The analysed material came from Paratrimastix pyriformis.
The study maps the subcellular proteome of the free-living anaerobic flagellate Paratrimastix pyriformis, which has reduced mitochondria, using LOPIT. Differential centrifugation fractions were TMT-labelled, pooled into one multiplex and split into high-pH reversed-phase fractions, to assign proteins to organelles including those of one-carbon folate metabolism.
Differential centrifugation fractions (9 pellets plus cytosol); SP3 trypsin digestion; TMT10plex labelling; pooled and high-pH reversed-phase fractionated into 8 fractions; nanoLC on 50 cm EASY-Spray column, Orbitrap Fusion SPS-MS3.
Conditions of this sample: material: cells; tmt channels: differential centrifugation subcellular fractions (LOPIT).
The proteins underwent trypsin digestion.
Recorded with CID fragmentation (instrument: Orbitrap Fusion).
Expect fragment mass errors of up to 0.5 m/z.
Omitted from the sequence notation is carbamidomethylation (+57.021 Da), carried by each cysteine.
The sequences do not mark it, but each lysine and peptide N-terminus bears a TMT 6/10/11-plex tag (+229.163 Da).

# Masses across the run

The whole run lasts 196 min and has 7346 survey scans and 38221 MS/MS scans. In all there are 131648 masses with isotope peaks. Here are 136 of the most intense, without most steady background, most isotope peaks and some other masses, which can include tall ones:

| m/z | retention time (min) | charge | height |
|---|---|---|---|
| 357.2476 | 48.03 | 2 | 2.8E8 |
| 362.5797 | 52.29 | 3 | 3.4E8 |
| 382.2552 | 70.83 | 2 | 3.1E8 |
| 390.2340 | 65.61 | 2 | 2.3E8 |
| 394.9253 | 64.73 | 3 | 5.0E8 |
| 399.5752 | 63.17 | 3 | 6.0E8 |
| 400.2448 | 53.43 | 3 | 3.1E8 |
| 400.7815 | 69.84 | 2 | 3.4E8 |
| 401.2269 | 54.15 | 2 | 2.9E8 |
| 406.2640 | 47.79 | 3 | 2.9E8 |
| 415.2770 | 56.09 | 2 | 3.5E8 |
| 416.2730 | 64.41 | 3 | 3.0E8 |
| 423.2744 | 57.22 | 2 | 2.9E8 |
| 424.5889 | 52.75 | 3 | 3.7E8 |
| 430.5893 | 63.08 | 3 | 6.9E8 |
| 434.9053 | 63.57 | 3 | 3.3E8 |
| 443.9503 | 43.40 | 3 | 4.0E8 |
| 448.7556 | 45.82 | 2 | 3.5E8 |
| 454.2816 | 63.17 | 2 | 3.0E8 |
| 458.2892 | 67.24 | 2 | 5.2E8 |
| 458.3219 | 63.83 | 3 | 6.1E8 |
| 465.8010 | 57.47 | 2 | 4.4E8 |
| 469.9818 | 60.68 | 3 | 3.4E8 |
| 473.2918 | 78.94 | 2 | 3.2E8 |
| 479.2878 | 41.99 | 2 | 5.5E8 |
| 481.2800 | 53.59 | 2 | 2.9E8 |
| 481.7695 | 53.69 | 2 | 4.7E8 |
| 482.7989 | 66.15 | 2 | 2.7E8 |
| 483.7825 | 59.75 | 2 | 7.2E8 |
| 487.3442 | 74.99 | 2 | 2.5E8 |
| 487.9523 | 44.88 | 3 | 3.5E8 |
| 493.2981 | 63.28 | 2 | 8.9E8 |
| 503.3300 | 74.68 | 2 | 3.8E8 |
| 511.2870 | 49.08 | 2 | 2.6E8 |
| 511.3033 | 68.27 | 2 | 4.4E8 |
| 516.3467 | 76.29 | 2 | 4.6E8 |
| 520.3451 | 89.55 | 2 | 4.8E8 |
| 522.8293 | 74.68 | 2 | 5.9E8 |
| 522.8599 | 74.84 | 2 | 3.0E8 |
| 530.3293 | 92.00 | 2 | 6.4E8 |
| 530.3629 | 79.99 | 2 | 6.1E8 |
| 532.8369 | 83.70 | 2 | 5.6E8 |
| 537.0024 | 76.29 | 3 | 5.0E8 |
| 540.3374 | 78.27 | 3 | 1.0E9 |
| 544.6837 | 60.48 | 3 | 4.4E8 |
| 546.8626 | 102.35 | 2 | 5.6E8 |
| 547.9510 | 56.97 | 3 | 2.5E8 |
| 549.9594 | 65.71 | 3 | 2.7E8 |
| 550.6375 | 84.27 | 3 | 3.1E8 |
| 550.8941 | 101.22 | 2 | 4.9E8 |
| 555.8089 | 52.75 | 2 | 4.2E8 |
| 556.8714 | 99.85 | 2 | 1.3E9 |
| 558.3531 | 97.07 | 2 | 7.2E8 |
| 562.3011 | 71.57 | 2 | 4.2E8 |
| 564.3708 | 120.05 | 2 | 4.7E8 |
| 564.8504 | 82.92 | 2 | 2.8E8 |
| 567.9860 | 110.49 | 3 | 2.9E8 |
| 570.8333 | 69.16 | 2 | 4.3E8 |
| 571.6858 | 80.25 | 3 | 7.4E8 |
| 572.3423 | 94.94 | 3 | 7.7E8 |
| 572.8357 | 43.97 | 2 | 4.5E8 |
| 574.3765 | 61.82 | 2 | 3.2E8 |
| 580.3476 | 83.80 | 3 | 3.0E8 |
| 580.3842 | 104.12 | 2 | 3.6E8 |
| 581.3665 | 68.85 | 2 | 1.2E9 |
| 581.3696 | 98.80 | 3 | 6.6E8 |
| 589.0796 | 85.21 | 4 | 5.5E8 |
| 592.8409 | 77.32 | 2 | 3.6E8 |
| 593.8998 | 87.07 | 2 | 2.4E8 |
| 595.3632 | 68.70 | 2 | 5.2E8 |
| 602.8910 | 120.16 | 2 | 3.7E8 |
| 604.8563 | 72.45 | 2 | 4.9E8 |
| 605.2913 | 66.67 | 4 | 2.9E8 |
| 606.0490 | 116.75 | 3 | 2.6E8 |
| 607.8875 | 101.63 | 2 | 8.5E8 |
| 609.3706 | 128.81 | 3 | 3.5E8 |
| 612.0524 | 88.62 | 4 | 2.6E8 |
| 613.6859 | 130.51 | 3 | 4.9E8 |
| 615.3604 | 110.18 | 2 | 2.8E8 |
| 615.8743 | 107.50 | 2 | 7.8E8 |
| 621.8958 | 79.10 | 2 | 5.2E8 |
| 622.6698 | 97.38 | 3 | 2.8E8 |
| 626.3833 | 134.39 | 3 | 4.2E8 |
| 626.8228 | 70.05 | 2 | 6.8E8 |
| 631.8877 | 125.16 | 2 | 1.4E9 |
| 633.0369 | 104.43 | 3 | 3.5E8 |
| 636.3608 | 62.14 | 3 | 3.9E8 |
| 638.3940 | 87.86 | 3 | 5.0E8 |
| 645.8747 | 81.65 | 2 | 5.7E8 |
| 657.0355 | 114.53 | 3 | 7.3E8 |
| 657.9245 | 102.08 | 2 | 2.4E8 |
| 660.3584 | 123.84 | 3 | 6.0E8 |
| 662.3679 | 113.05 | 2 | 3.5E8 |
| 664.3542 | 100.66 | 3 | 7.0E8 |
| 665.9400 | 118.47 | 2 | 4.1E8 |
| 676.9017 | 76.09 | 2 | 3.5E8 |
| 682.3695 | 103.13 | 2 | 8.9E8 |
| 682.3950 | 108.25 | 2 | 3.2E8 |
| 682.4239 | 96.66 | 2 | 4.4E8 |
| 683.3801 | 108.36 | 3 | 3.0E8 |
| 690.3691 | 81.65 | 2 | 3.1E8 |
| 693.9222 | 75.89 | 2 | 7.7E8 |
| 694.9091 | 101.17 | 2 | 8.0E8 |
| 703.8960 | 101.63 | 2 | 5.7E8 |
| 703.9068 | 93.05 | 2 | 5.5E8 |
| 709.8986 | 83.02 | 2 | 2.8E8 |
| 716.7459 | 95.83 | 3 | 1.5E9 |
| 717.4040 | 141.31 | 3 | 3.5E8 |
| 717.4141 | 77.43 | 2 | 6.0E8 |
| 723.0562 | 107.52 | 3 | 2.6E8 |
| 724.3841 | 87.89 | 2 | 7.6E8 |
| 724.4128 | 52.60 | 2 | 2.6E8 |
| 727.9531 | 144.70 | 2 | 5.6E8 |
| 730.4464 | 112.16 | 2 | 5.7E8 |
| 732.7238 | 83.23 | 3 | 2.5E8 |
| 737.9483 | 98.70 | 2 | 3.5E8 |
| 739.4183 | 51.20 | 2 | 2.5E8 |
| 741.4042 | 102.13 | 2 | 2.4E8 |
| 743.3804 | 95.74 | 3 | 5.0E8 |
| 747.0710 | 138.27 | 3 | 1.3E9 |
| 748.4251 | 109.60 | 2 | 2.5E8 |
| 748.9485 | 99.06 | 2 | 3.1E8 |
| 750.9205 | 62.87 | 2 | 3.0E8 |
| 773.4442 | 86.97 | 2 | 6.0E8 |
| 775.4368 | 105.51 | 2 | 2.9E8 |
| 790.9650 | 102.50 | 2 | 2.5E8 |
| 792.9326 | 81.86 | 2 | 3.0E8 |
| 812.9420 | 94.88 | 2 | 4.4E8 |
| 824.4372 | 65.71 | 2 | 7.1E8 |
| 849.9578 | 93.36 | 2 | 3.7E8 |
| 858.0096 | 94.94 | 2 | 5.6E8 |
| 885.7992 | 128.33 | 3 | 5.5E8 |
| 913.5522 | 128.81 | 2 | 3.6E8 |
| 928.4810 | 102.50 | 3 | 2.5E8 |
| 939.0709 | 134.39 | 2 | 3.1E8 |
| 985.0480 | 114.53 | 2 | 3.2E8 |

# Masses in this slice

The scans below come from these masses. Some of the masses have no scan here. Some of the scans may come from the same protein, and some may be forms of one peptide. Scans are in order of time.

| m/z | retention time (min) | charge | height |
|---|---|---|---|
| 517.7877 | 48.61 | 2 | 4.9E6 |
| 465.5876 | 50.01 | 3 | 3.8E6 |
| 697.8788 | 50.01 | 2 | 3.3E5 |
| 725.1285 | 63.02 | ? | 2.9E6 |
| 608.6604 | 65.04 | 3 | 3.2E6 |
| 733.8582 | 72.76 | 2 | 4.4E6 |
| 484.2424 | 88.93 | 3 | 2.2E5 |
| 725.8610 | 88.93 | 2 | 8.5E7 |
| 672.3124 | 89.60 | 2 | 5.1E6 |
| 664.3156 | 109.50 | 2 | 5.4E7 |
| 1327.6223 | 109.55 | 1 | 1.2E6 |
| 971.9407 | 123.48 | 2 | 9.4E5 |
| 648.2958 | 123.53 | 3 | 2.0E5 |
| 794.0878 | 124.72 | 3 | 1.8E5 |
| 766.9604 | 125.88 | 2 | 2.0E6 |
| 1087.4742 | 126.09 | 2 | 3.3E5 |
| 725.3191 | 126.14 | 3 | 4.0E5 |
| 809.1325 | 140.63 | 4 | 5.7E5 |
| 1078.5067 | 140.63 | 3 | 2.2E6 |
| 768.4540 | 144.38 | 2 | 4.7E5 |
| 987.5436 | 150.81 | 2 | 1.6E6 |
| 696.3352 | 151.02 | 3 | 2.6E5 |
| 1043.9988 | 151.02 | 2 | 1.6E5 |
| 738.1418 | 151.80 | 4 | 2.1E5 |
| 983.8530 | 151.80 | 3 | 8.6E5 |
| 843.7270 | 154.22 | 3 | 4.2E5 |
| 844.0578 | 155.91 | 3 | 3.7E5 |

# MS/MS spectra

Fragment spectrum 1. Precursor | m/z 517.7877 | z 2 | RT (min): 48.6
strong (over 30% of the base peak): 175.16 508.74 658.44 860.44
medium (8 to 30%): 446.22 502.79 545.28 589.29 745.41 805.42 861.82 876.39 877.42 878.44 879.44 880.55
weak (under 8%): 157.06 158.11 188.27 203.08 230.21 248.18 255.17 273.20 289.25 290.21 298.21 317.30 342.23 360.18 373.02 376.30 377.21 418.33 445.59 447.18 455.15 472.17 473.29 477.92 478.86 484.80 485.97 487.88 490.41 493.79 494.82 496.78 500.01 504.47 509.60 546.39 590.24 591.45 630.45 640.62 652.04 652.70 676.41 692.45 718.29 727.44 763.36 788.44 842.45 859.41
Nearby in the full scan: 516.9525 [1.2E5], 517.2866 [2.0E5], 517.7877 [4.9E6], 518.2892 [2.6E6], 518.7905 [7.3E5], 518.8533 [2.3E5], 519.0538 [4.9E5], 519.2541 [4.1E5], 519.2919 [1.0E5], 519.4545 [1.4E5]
Ions assigned:
158.11: y1-NH3
175.16: y1
273.20: y2-NH3
317.30: b1
360.18: y3-NH3
377.21: y3
418.33: a2
446.22: b2
447.18: b2 M+1
473.29: y4-NH3
508.74: parent-H2O++
545.28: b3
546.39: b3 M+1
589.29: y5
590.24: y5 M+1
630.45: a4
658.44: b4
718.29: y6
727.44: b5-H2O
745.41: b5
842.45: b6-H2O
860.44: b6
Rank 1: SEVLSDR [near certain]

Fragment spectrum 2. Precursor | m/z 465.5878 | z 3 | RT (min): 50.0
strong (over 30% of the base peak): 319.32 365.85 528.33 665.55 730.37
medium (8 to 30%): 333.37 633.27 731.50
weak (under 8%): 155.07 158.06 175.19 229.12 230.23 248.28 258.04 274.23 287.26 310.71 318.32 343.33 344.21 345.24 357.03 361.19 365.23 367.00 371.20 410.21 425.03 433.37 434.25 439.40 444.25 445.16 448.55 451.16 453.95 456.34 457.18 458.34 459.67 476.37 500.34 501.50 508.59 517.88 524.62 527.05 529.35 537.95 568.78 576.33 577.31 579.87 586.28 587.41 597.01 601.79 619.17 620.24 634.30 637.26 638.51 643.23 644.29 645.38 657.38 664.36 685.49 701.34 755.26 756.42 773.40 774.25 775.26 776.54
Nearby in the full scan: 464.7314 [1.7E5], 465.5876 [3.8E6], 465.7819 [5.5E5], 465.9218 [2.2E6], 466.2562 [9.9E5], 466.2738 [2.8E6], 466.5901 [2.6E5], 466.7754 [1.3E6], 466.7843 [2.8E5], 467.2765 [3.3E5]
Ions assigned:
158.06: y1-NH3
175.19: y1
333.37: b4++
365.85: y6++
444.25: y3-H2O
445.16: y3-H2O M+1
500.34: a3
528.33: b3
529.35: b3 M+1
576.33: y4
577.31: y4 M+1
633.27: y5
634.30: y5 M+1
665.55: b4
730.37: y6
731.50: y6 M+1
Rank 1: INAHPGNTWR [near certain]

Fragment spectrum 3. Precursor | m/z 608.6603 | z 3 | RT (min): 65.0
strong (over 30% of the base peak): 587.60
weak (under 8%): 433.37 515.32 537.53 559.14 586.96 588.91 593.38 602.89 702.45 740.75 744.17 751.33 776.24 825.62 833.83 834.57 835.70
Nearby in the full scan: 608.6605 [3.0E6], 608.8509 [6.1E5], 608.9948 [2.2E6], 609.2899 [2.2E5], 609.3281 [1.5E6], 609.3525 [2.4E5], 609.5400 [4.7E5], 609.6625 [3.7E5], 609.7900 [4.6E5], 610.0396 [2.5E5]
Ions assigned:
537.53: b5++
587.60: b1
602.89: parent-H2O+++
Rank 1: KQWGDCM[Oxidation]VAVR [near certain]

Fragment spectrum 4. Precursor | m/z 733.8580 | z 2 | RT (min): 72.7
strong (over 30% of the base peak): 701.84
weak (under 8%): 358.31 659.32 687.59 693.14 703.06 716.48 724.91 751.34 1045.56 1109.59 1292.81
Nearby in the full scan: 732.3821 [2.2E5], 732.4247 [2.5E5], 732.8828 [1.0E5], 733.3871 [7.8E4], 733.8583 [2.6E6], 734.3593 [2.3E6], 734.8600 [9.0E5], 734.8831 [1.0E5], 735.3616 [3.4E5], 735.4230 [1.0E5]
Ions assigned:
358.31: b1
716.48: b4
724.91: parent-H2O++
751.34: y6
1109.59: y9
1292.81: b9
Rank 1: QWGDCM[Oxidation]VAVR [very likely]

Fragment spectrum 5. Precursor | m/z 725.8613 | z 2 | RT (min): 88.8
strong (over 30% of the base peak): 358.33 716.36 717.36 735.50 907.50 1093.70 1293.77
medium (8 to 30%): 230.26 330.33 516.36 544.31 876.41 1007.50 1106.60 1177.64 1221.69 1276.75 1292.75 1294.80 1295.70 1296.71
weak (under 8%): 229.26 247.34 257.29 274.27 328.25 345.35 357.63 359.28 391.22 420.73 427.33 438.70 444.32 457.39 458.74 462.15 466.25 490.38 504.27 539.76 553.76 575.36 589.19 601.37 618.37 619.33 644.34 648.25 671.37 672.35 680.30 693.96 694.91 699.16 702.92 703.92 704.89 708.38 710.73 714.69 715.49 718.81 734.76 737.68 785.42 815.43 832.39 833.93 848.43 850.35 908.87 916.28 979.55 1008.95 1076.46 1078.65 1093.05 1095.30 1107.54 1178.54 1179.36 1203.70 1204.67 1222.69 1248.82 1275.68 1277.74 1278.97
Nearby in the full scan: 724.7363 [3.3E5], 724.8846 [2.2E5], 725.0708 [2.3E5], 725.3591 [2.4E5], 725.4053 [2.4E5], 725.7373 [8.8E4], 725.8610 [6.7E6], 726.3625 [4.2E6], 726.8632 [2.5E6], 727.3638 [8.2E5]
Relative to scan 4, the neutral mass is about 15.99 Da lighter. The peaks in common include that scan's b1 and b4. Shifted by that mass: scan 4's b9 to 1276.75, y6 to 735.50, y9 to 1093.70.
Ions assigned:
257.29: y2-NH3
274.27: y2
328.25: y3-NH3
330.33: a1
345.35: y3
358.33: b1
359.28: b1 M+1
444.32: y4
516.36: a2
544.31: b2
575.36: y5
601.37: b3
716.36: b4
735.50: y6
832.39: y7-H2O
876.41: b5
907.50: y8
979.55: a6
1007.50: b6
1078.65: a7
1093.70: y9
1106.60: b7
1107.54: b7 M+1
1177.64: b8
1178.54: b8 M+1
1276.75: b9
1277.74: b9 M+1
Rank 1: QWGDCMVAVR [near certain]

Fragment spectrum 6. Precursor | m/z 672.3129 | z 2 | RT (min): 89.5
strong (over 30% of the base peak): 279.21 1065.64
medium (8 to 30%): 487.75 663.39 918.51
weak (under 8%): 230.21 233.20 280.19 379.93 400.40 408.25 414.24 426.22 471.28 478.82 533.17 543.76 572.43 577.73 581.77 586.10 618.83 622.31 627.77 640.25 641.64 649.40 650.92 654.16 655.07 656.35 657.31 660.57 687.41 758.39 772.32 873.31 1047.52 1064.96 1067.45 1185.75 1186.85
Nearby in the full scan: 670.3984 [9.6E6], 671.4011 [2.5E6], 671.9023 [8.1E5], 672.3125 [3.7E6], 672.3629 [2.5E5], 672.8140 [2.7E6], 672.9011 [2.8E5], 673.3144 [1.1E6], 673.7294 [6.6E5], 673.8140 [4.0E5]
Ions assigned:
279.21: y2
426.22: y3
471.28: b3
572.43: b4
657.31: y5
663.39: parent-H2O++
687.41: b5
758.39: b6
772.32: y6
873.31: y7
918.51: b7
1047.52: b8-H2O
1065.64: b8
Rank 1: GLATDACM[Oxidation]PY [near certain]

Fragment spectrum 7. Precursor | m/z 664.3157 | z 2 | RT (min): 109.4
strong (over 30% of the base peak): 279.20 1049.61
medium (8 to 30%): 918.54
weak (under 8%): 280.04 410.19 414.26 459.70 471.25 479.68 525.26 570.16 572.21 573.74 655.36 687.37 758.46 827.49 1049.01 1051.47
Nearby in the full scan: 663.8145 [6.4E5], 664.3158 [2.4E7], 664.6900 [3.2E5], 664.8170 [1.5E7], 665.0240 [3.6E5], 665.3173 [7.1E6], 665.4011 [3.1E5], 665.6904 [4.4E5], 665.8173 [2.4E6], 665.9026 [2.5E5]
Relative to scan 6, the neutral mass is about 15.99 Da lighter. The peaks in common include scan 6's b5, b6, b7 and y2. Moved by the same mass: that scan's b8 to 1049.61, y3 to 410.19.
Ions assigned:
279.20: y2
410.19: y3
570.16: y4
687.37: b5
758.46: b6
918.54: b7
1049.61: b8
Rank 1: GLATDACMPY [near certain]

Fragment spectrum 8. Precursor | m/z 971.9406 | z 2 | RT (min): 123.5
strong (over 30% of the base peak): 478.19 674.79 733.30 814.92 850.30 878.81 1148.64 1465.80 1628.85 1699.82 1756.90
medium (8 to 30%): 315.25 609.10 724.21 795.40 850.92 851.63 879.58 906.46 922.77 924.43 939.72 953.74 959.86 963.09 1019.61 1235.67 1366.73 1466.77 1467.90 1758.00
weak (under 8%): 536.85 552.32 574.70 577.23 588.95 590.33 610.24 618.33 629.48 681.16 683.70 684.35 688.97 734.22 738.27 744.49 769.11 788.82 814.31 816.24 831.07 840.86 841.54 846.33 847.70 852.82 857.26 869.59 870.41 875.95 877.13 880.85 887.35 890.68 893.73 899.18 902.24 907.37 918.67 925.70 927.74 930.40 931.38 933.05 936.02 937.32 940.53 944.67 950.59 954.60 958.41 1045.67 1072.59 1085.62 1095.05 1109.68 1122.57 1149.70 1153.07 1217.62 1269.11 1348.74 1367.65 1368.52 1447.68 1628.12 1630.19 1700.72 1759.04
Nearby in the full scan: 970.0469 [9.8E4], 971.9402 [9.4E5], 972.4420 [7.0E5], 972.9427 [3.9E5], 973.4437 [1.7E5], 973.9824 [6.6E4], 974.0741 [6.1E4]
Ions assigned:
315.25: y4
478.19: y5
795.40: y8
906.46: b6
907.37: b6 M+1
924.43: y9
963.09: parent-H2O++
1019.61: b7
1148.64: b8
1149.70: b8 M+1
1217.62: b9-H2O
1235.67: b9
1348.74: b10-H2O
1366.73: b10
1367.65: b10 M+1
1447.68: b11-H2O
1465.80: b11
1466.77: b11 M+1
1628.85: b12
1699.82: b13
1700.72: b13 M+1
1756.90: b14
1758.00: b14 M+1
Rank 1: GTNECDIESMVYAGPA [near certain]

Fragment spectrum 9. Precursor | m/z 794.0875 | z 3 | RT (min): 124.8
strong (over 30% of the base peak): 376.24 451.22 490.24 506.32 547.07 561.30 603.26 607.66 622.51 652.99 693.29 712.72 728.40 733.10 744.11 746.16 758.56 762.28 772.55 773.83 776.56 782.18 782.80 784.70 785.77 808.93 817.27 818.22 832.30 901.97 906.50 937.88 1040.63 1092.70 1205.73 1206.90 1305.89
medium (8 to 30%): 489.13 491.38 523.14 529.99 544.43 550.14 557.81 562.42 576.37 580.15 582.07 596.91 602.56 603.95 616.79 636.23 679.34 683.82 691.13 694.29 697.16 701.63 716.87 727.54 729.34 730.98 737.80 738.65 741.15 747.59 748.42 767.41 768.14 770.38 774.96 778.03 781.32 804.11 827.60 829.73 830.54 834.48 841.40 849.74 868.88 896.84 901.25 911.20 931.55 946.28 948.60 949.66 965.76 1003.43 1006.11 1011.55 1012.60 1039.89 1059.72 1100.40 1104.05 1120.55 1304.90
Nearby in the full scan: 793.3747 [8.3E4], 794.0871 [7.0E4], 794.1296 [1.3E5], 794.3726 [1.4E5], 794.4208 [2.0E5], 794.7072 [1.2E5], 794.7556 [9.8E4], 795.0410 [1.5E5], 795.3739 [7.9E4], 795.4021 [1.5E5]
Ions assigned:
376.24: y1
490.24: y2
491.38: y2 M+1
561.30: y3
562.42: y3 M+1
603.26: b8++
652.99: b9++
716.87: b10++
737.80: y10++
747.59: y4
773.83: b11++
817.27: b12++
834.48: y5
906.50: b6
948.60: y6
1011.55: y15++
1205.73: b8
Rank 1: ENGVNYWIVQNSWANK [near certain]

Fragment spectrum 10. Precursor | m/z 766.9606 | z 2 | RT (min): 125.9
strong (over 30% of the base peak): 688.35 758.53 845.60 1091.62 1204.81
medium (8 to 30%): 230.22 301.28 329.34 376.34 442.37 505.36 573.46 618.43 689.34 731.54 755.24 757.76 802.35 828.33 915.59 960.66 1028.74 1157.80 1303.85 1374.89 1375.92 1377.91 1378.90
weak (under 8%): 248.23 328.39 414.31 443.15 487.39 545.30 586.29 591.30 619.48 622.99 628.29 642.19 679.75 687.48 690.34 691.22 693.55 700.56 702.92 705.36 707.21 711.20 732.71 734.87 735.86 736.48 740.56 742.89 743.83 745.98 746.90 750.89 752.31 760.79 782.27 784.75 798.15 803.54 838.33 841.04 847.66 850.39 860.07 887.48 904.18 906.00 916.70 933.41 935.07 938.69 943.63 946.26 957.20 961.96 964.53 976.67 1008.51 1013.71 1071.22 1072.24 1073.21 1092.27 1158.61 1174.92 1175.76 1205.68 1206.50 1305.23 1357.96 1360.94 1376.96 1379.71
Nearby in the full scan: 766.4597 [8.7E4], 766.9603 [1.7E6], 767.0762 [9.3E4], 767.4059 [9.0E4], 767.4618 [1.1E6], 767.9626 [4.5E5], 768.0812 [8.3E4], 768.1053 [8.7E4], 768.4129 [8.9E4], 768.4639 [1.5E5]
Ions assigned:
301.28: a1
329.34: b1
376.34: y1
442.37: b2
487.39: y2-H2O
505.36: y2
573.46: b3
618.43: y3
619.48: y3 M+1
688.35: b4
689.34: b4 M+1
731.54: y4
732.71: y4 M+1
802.35: b5
803.54: b5 M+1
845.60: y5
915.59: b6
916.70: b6 M+1
943.63: y6-NH3
960.66: y6
1028.74: b7
1091.62: y7
1157.80: b8
1158.61: b8 M+1
1204.81: y8
1205.68: y8 M+1
Rank 1: VLMDNLLEK [near certain]

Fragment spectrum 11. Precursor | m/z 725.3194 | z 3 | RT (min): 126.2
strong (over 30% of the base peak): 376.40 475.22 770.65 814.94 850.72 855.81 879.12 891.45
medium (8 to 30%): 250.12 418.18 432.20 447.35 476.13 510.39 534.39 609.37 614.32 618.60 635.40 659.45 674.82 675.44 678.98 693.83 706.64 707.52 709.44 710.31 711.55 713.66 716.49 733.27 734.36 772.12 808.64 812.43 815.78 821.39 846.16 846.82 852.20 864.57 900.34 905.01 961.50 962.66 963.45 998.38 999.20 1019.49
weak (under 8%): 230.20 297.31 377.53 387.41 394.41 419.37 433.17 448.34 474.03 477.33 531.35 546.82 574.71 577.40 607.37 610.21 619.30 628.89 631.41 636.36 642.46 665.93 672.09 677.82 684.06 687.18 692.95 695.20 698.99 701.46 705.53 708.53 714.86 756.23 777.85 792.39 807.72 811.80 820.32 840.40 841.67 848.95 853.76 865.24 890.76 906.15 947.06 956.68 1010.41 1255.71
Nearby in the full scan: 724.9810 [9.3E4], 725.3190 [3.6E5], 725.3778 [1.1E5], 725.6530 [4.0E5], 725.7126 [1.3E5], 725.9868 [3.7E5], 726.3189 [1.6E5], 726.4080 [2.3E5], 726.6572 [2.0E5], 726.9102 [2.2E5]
Ions assigned:
250.12: y2
418.18: y4
419.37: y4 M+1
475.22: y5
476.13: y5 M+1
609.37: b9-H2O++
614.32: b4-NH3
618.60: b9++
631.41: b4
674.82: b10-H2O++
709.44: y7
710.31: y7 M+1
733.27: b11++
808.64: y8
814.94: b12++
850.72: b13++
879.12: b14++
998.38: b17++
1019.49: b7
Rank 1: GTNECDIESMVYAGPAAC [very likely]

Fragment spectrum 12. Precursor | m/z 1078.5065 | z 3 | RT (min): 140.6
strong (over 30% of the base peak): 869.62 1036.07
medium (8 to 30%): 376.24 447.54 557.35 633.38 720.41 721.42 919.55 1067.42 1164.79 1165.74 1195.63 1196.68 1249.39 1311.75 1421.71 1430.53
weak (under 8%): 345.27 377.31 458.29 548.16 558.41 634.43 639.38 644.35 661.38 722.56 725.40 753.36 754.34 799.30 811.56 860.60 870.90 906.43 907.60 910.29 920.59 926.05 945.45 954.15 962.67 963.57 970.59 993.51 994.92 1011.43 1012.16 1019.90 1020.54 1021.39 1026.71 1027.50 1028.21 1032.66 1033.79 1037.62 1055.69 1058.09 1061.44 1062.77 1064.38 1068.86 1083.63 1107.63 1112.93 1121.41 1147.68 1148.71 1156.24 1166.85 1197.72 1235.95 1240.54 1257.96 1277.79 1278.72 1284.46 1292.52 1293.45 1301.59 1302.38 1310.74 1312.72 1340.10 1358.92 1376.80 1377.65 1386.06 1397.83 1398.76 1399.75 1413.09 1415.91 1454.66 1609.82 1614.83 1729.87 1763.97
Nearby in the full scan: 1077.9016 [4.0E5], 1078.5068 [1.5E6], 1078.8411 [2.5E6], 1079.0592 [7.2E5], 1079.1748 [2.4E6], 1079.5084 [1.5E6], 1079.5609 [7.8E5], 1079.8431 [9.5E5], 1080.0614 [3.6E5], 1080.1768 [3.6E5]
Ions assigned:
345.27: b1
376.24: y1
377.31: y1 M+1
458.29: b2
557.35: b3
558.41: b3 M+1
633.38: y3
634.43: y3 M+1
639.38: y9++
644.35: b4
720.41: y4
906.43: y5
907.60: y5 M+1
962.67: y16++
993.51: y6
1019.90: y17++
1067.42: y18-H2O++
1107.63: y7
1164.79: b20++ or y8
1195.63: b8
1277.79: y9
1310.74: b9
1454.66: b11
1614.83: b12
Rank 1: DLVSCDYLDSGCNGGNLGNSWSWAK [near certain]

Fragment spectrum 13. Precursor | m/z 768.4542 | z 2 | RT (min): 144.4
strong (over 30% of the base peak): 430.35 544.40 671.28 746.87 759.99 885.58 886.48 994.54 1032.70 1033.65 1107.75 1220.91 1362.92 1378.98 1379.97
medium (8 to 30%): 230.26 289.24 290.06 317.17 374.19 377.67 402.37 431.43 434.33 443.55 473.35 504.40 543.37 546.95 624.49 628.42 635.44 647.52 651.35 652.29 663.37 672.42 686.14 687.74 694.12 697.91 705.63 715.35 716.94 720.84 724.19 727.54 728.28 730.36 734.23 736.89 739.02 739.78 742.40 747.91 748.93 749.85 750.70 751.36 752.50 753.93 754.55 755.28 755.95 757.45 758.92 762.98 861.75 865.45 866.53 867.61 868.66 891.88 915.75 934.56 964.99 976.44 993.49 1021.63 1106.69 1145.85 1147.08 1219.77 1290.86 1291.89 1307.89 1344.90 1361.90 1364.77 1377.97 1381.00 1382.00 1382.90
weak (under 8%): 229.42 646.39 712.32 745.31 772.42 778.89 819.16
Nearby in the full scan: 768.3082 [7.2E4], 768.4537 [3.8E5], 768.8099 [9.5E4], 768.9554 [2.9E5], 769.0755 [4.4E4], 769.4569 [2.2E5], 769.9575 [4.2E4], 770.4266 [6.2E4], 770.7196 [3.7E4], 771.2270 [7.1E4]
Ions assigned:
289.24: a1
317.17: b1
402.37: a2
430.35: b2
504.40: y4
543.37: b3
651.35: y5
671.28: b4
672.42: b4 M+1
754.55: b5-H2O
772.42: b5
865.45: y7
885.58: b6
993.49: y8
1032.70: b7
1106.69: y9
1145.85: b8
1219.77: y10
1361.90: b10
Rank 1: SLLQTLFLTDR [near certain]

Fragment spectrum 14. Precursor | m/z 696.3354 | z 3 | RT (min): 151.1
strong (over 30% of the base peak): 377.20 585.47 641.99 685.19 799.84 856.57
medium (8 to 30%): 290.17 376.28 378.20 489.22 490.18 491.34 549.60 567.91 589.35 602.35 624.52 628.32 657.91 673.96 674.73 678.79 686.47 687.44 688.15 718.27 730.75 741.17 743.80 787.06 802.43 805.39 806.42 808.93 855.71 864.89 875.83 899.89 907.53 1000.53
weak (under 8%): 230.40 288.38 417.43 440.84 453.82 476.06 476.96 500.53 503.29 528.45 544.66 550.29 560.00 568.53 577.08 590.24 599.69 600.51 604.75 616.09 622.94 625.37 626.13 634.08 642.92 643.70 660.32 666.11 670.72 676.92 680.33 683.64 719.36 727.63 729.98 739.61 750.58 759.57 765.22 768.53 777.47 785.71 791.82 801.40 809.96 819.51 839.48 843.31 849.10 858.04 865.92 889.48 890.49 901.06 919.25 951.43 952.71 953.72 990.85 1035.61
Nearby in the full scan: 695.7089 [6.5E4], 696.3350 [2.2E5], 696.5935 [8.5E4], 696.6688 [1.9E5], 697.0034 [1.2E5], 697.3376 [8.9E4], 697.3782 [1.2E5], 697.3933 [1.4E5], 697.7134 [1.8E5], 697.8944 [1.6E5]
Against scan 1, the neutral mass is about 1052.42 Da heavier. Shared peaks include that scan's y3, y5 and y6.
Ions assigned:
290.17: y2
377.20: y3
378.20: y3 M+1
490.18: y4
491.34: y4 M+1
585.47: b8++
589.35: y5
590.24: y5 M+1
641.99: b9++
685.19: b10++
718.27: y6
719.36: y6 M+1
777.47: y13++
799.84: b12++
805.39: y7
899.89: b14++
951.43: b6
Rank 1: CGSCWAFALSEVLSDR [very likely]

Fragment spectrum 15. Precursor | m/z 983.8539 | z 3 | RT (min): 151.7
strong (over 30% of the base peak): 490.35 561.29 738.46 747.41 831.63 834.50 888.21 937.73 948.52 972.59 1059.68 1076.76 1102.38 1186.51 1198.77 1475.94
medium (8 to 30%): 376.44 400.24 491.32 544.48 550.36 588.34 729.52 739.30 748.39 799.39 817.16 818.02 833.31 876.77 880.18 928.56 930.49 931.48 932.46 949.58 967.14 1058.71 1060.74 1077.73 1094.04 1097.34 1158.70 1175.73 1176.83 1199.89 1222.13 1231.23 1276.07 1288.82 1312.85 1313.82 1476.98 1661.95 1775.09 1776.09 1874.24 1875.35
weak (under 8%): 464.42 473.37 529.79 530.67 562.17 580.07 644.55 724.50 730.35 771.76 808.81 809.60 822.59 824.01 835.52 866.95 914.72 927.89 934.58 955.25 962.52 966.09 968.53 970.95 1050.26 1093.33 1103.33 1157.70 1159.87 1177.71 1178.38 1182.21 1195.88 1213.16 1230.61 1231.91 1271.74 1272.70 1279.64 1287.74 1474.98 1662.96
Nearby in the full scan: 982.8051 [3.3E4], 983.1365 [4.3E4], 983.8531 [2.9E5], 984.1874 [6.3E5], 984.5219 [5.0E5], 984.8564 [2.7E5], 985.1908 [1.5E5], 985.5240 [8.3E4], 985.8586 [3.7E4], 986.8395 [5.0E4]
Compared with scan 9, the neutral mass is about 569.30 Da heavier. Recurring here: scan 9's y1, y2, y3, y4, y5 and y6. Shifted by that mass, divided by the ion's charge: scan 9's b6 to 1475.94 (b12 here), b8 to 1775.09 (b14 here), b8++ to 888.21 (b14++ here), b9++ to 937.73 (b15++ here), b11++ to 1058.71 (b17++ here).
Ions assigned:
376.44: y1
400.24: b2
473.37: y2-NH3
490.35: y2
491.32: y2 M+1
544.48: y3-NH3
550.36: b9++
561.29: y3
562.17: y3 M+1
588.34: y8++
729.52: y4-H2O or b12-H2O++
738.46: b12++
747.41: y4
748.39: y4 M+1
799.39: b6
822.59: b13-H2O++
831.63: b13++
834.50: y5
835.52: y5 M+1
876.77: y12++
888.21: b14++
928.56: b7
930.49: y6-H2O
931.48: y6-NH3
932.46: y6-NH3 M+1
937.73: b15++
948.52: y6
949.58: y6 M+1
1058.71: b17++
1102.38: b18++
1157.70: y8-H2O
1158.70: y8-NH3
1159.87: y8-NH3 M+1
1175.73: y8
1186.51: b19-H2O++
1198.77: b10
1199.89: b10 M+1
1230.61: b20++
1271.74: y9-NH3
1276.07: y20++
1287.74: b21++
1288.82: y9
1312.85: b11
1313.82: b11 M+1
1474.98: y10
1475.94: b12
1476.98: b12 M+1
1661.95: b13
1662.96: b13 M+1
1775.09: b14
1776.09: b14 M+1
1874.24: b15
1875.35: b15 M+1
Rank 1: AVGWGVENGVNYWIVQNSWANK [near certain]

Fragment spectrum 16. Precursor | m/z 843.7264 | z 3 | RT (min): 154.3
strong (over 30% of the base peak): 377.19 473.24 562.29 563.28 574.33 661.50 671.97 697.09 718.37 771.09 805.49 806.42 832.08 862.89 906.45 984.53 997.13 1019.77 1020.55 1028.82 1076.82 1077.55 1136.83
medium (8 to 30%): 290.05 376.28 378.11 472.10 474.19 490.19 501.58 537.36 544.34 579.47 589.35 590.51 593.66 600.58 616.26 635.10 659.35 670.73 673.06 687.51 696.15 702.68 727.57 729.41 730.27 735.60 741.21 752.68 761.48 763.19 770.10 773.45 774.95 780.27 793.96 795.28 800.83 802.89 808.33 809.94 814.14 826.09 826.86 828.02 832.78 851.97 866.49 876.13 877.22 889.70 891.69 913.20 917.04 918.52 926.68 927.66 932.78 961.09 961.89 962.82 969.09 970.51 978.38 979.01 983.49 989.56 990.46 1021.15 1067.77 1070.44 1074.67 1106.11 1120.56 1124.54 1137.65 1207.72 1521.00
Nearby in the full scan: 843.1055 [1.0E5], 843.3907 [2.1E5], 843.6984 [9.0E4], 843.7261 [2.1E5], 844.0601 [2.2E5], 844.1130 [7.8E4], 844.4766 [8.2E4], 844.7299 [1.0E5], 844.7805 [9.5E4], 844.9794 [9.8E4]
Compared with scan 14, this peptide measures about 442.17 Da heavier. Shared peaks include that scan's y2, y3, y4, y5, y6 and y7. Moved by the same mass, divided by the ion's charge: scan 14's b9++ to 862.89 (b13++ here), b10++ to 906.45 (b14++ here), b12++ to 1020.55 (b16++ here), b14++ to 1120.56 (b18++ here).
Ions assigned:
290.05: y2
377.19: y3
378.11: y3 M+1
473.24: b2
474.19: b2 M+1
490.19: y4
544.34: b3
589.35: y5
697.09: b10++ or y12++
718.37: y6
771.09: b11++
805.49: y7
862.89: b13++
906.45: b14++
918.52: y8
989.56: y9
990.46: y9 M+1
1020.55: b16++
1028.82: y18++
1076.82: b17++
1120.56: b18++
1136.83: y10
1137.65: y10 M+1
1207.72: y11
Rank 1: DQAQCGSCWAFALSEVLSDR [near certain]

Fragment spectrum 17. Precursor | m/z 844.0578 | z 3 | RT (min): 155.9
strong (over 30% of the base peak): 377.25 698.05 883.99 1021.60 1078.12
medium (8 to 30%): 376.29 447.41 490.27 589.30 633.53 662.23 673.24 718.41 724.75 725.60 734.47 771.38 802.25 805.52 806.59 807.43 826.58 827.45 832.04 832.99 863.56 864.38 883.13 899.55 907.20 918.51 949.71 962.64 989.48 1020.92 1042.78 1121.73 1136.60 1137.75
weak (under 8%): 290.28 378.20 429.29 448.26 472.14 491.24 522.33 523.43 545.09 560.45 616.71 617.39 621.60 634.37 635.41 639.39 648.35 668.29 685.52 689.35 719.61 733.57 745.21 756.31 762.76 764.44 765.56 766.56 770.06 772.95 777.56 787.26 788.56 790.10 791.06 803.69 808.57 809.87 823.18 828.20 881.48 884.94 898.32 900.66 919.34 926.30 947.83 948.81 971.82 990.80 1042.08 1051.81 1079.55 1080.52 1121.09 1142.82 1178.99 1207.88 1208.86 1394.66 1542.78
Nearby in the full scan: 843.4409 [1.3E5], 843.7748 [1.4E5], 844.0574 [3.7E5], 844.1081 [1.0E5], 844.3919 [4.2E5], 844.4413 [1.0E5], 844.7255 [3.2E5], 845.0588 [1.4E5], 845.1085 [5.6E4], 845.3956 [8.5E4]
Compared with scan 16, the neutral mass is about 0.99 Da heavier. Shared peaks include scan 16's y3, y4, y5, y6, y7, y8, y9 and y10.
Ions assigned:
290.28: y2
377.25: y3
378.20: y3 M+1
490.27: y4
491.24: y4 M+1
589.30: y5
673.24: b4
718.41: y6
719.61: y6 M+1
771.38: b11++
777.56: y13++
805.52: y7
863.56: b13++
907.20: b14++
918.51: y8
919.34: y8 M+1
962.64: b15-H2O++
989.48: y9
1020.92: b16++
1121.09: b18++
1136.60: y10
1394.66: b10
Rank 1: DQ[Deamidated]AQCGSCWAFALSEVLSDR [likely]; else DQAQ[Deamidated]CGSCWAFALSEVLSDR [long shot]
These differ only in where the modification sits.

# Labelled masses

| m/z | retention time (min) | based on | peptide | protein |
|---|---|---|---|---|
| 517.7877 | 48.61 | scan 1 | SEVLSDR | Gut-specific cysteine proteinase (A0ABQ8UFJ1) |
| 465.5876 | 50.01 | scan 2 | INAHPGNTWR | Gut-specific cysteine proteinase (A0ABQ8UFJ1) |
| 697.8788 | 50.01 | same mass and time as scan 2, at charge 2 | INAHPGNTWR | Gut-specific cysteine proteinase (A0ABQ8UFJ1) |
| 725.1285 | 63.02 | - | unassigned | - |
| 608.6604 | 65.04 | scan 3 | KQWGDCM[Oxidation]VAVR | Gut-specific cysteine proteinase (A0ABQ8UFJ1) |
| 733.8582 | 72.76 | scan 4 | QWGDCM[Oxidation]VAVR | Gut-specific cysteine proteinase (A0ABQ8UFJ1) |
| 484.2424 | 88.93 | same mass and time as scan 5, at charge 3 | QWGDCMVAVR | Gut-specific cysteine proteinase (A0ABQ8UFJ1) |
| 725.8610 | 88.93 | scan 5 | QWGDCMVAVR | Gut-specific cysteine proteinase (A0ABQ8UFJ1) |
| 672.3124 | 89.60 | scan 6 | GLATDACM[Oxidation]PY | Gut-specific cysteine proteinase (A0ABQ8UFJ1) |
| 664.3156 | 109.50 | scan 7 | GLATDACMPY | Gut-specific cysteine proteinase (A0ABQ8UFJ1) |
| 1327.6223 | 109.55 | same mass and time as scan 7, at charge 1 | GLATDACMPY | Gut-specific cysteine proteinase (A0ABQ8UFJ1) |
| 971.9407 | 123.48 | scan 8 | GTNECDIESMVYAGPA | Gut-specific cysteine proteinase (A0ABQ8UFJ1) |
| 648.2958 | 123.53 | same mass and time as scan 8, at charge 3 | GTNECDIESMVYAGPA | Gut-specific cysteine proteinase (A0ABQ8UFJ1) |
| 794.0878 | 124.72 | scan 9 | ENGVNYWIVQNSWANK | Gut-specific cysteine proteinase (A0ABQ8UFJ1) |
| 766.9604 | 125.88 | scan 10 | VLMDNLLEK | Ubiquitin carboxyl-terminal hydrolase 13 (A0ABQ8U731) |
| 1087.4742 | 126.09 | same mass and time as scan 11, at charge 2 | GTNECDIESMVYAGPAAC | Gut-specific cysteine proteinase (A0ABQ8UFJ1) |
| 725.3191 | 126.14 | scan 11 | GTNECDIESMVYAGPAAC | Gut-specific cysteine proteinase (A0ABQ8UFJ1) |
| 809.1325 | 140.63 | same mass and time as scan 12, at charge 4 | DLVSCDYLDSGCNGGNLGNSWSWAK | Gut-specific cysteine proteinase (A0ABQ8UFJ1) |
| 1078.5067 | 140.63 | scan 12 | DLVSCDYLDSGCNGGNLGNSWSWAK | Gut-specific cysteine proteinase (A0ABQ8UFJ1) |
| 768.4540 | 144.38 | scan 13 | SLLQTLFLTDR | Ubiquitin carboxyl-terminal hydrolase 13 (A0ABQ8U731) |
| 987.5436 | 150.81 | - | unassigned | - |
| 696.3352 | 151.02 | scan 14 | CGSCWAFALSEVLSDR | Gut-specific cysteine proteinase (A0ABQ8UFJ1) |
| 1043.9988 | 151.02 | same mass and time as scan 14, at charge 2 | CGSCWAFALSEVLSDR | Gut-specific cysteine proteinase (A0ABQ8UFJ1) |
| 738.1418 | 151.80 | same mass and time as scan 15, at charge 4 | AVGWGVENGVNYWIVQNSWANK | Gut-specific cysteine proteinase (A0ABQ8UFJ1) |
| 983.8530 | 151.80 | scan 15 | AVGWGVENGVNYWIVQNSWANK | Gut-specific cysteine proteinase (A0ABQ8UFJ1) |
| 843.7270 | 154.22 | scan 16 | DQAQCGSCWAFALSEVLSDR | Gut-specific cysteine proteinase (A0ABQ8UFJ1) |
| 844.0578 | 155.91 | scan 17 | DQ[Deamidated]AQCGSCWAFALSEVLSDR (site uncertain) | Gut-specific cysteine proteinase (A0ABQ8UFJ1) |

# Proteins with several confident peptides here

- Scans 1, 2, 3, 4, 5, 6, 7, 8, 9, 11, 12, 14, 15, 16 and 17: 12 peptides of Gut-specific cysteine proteinase (PAPYR_6315, A0ABQ8UFJ1). These scans cover residues 27-36, 81-111, 126-150, 153-162, 241-262 and 274-291 of its 291 residues.
- Scans 10 and 13: 2 peptides of Ubiquitin carboxyl-terminal hydrolase 13 (PAPYR_10746, A0ABQ8U731). These scans cover residues 203-213 and 311-319 of its 782 residues.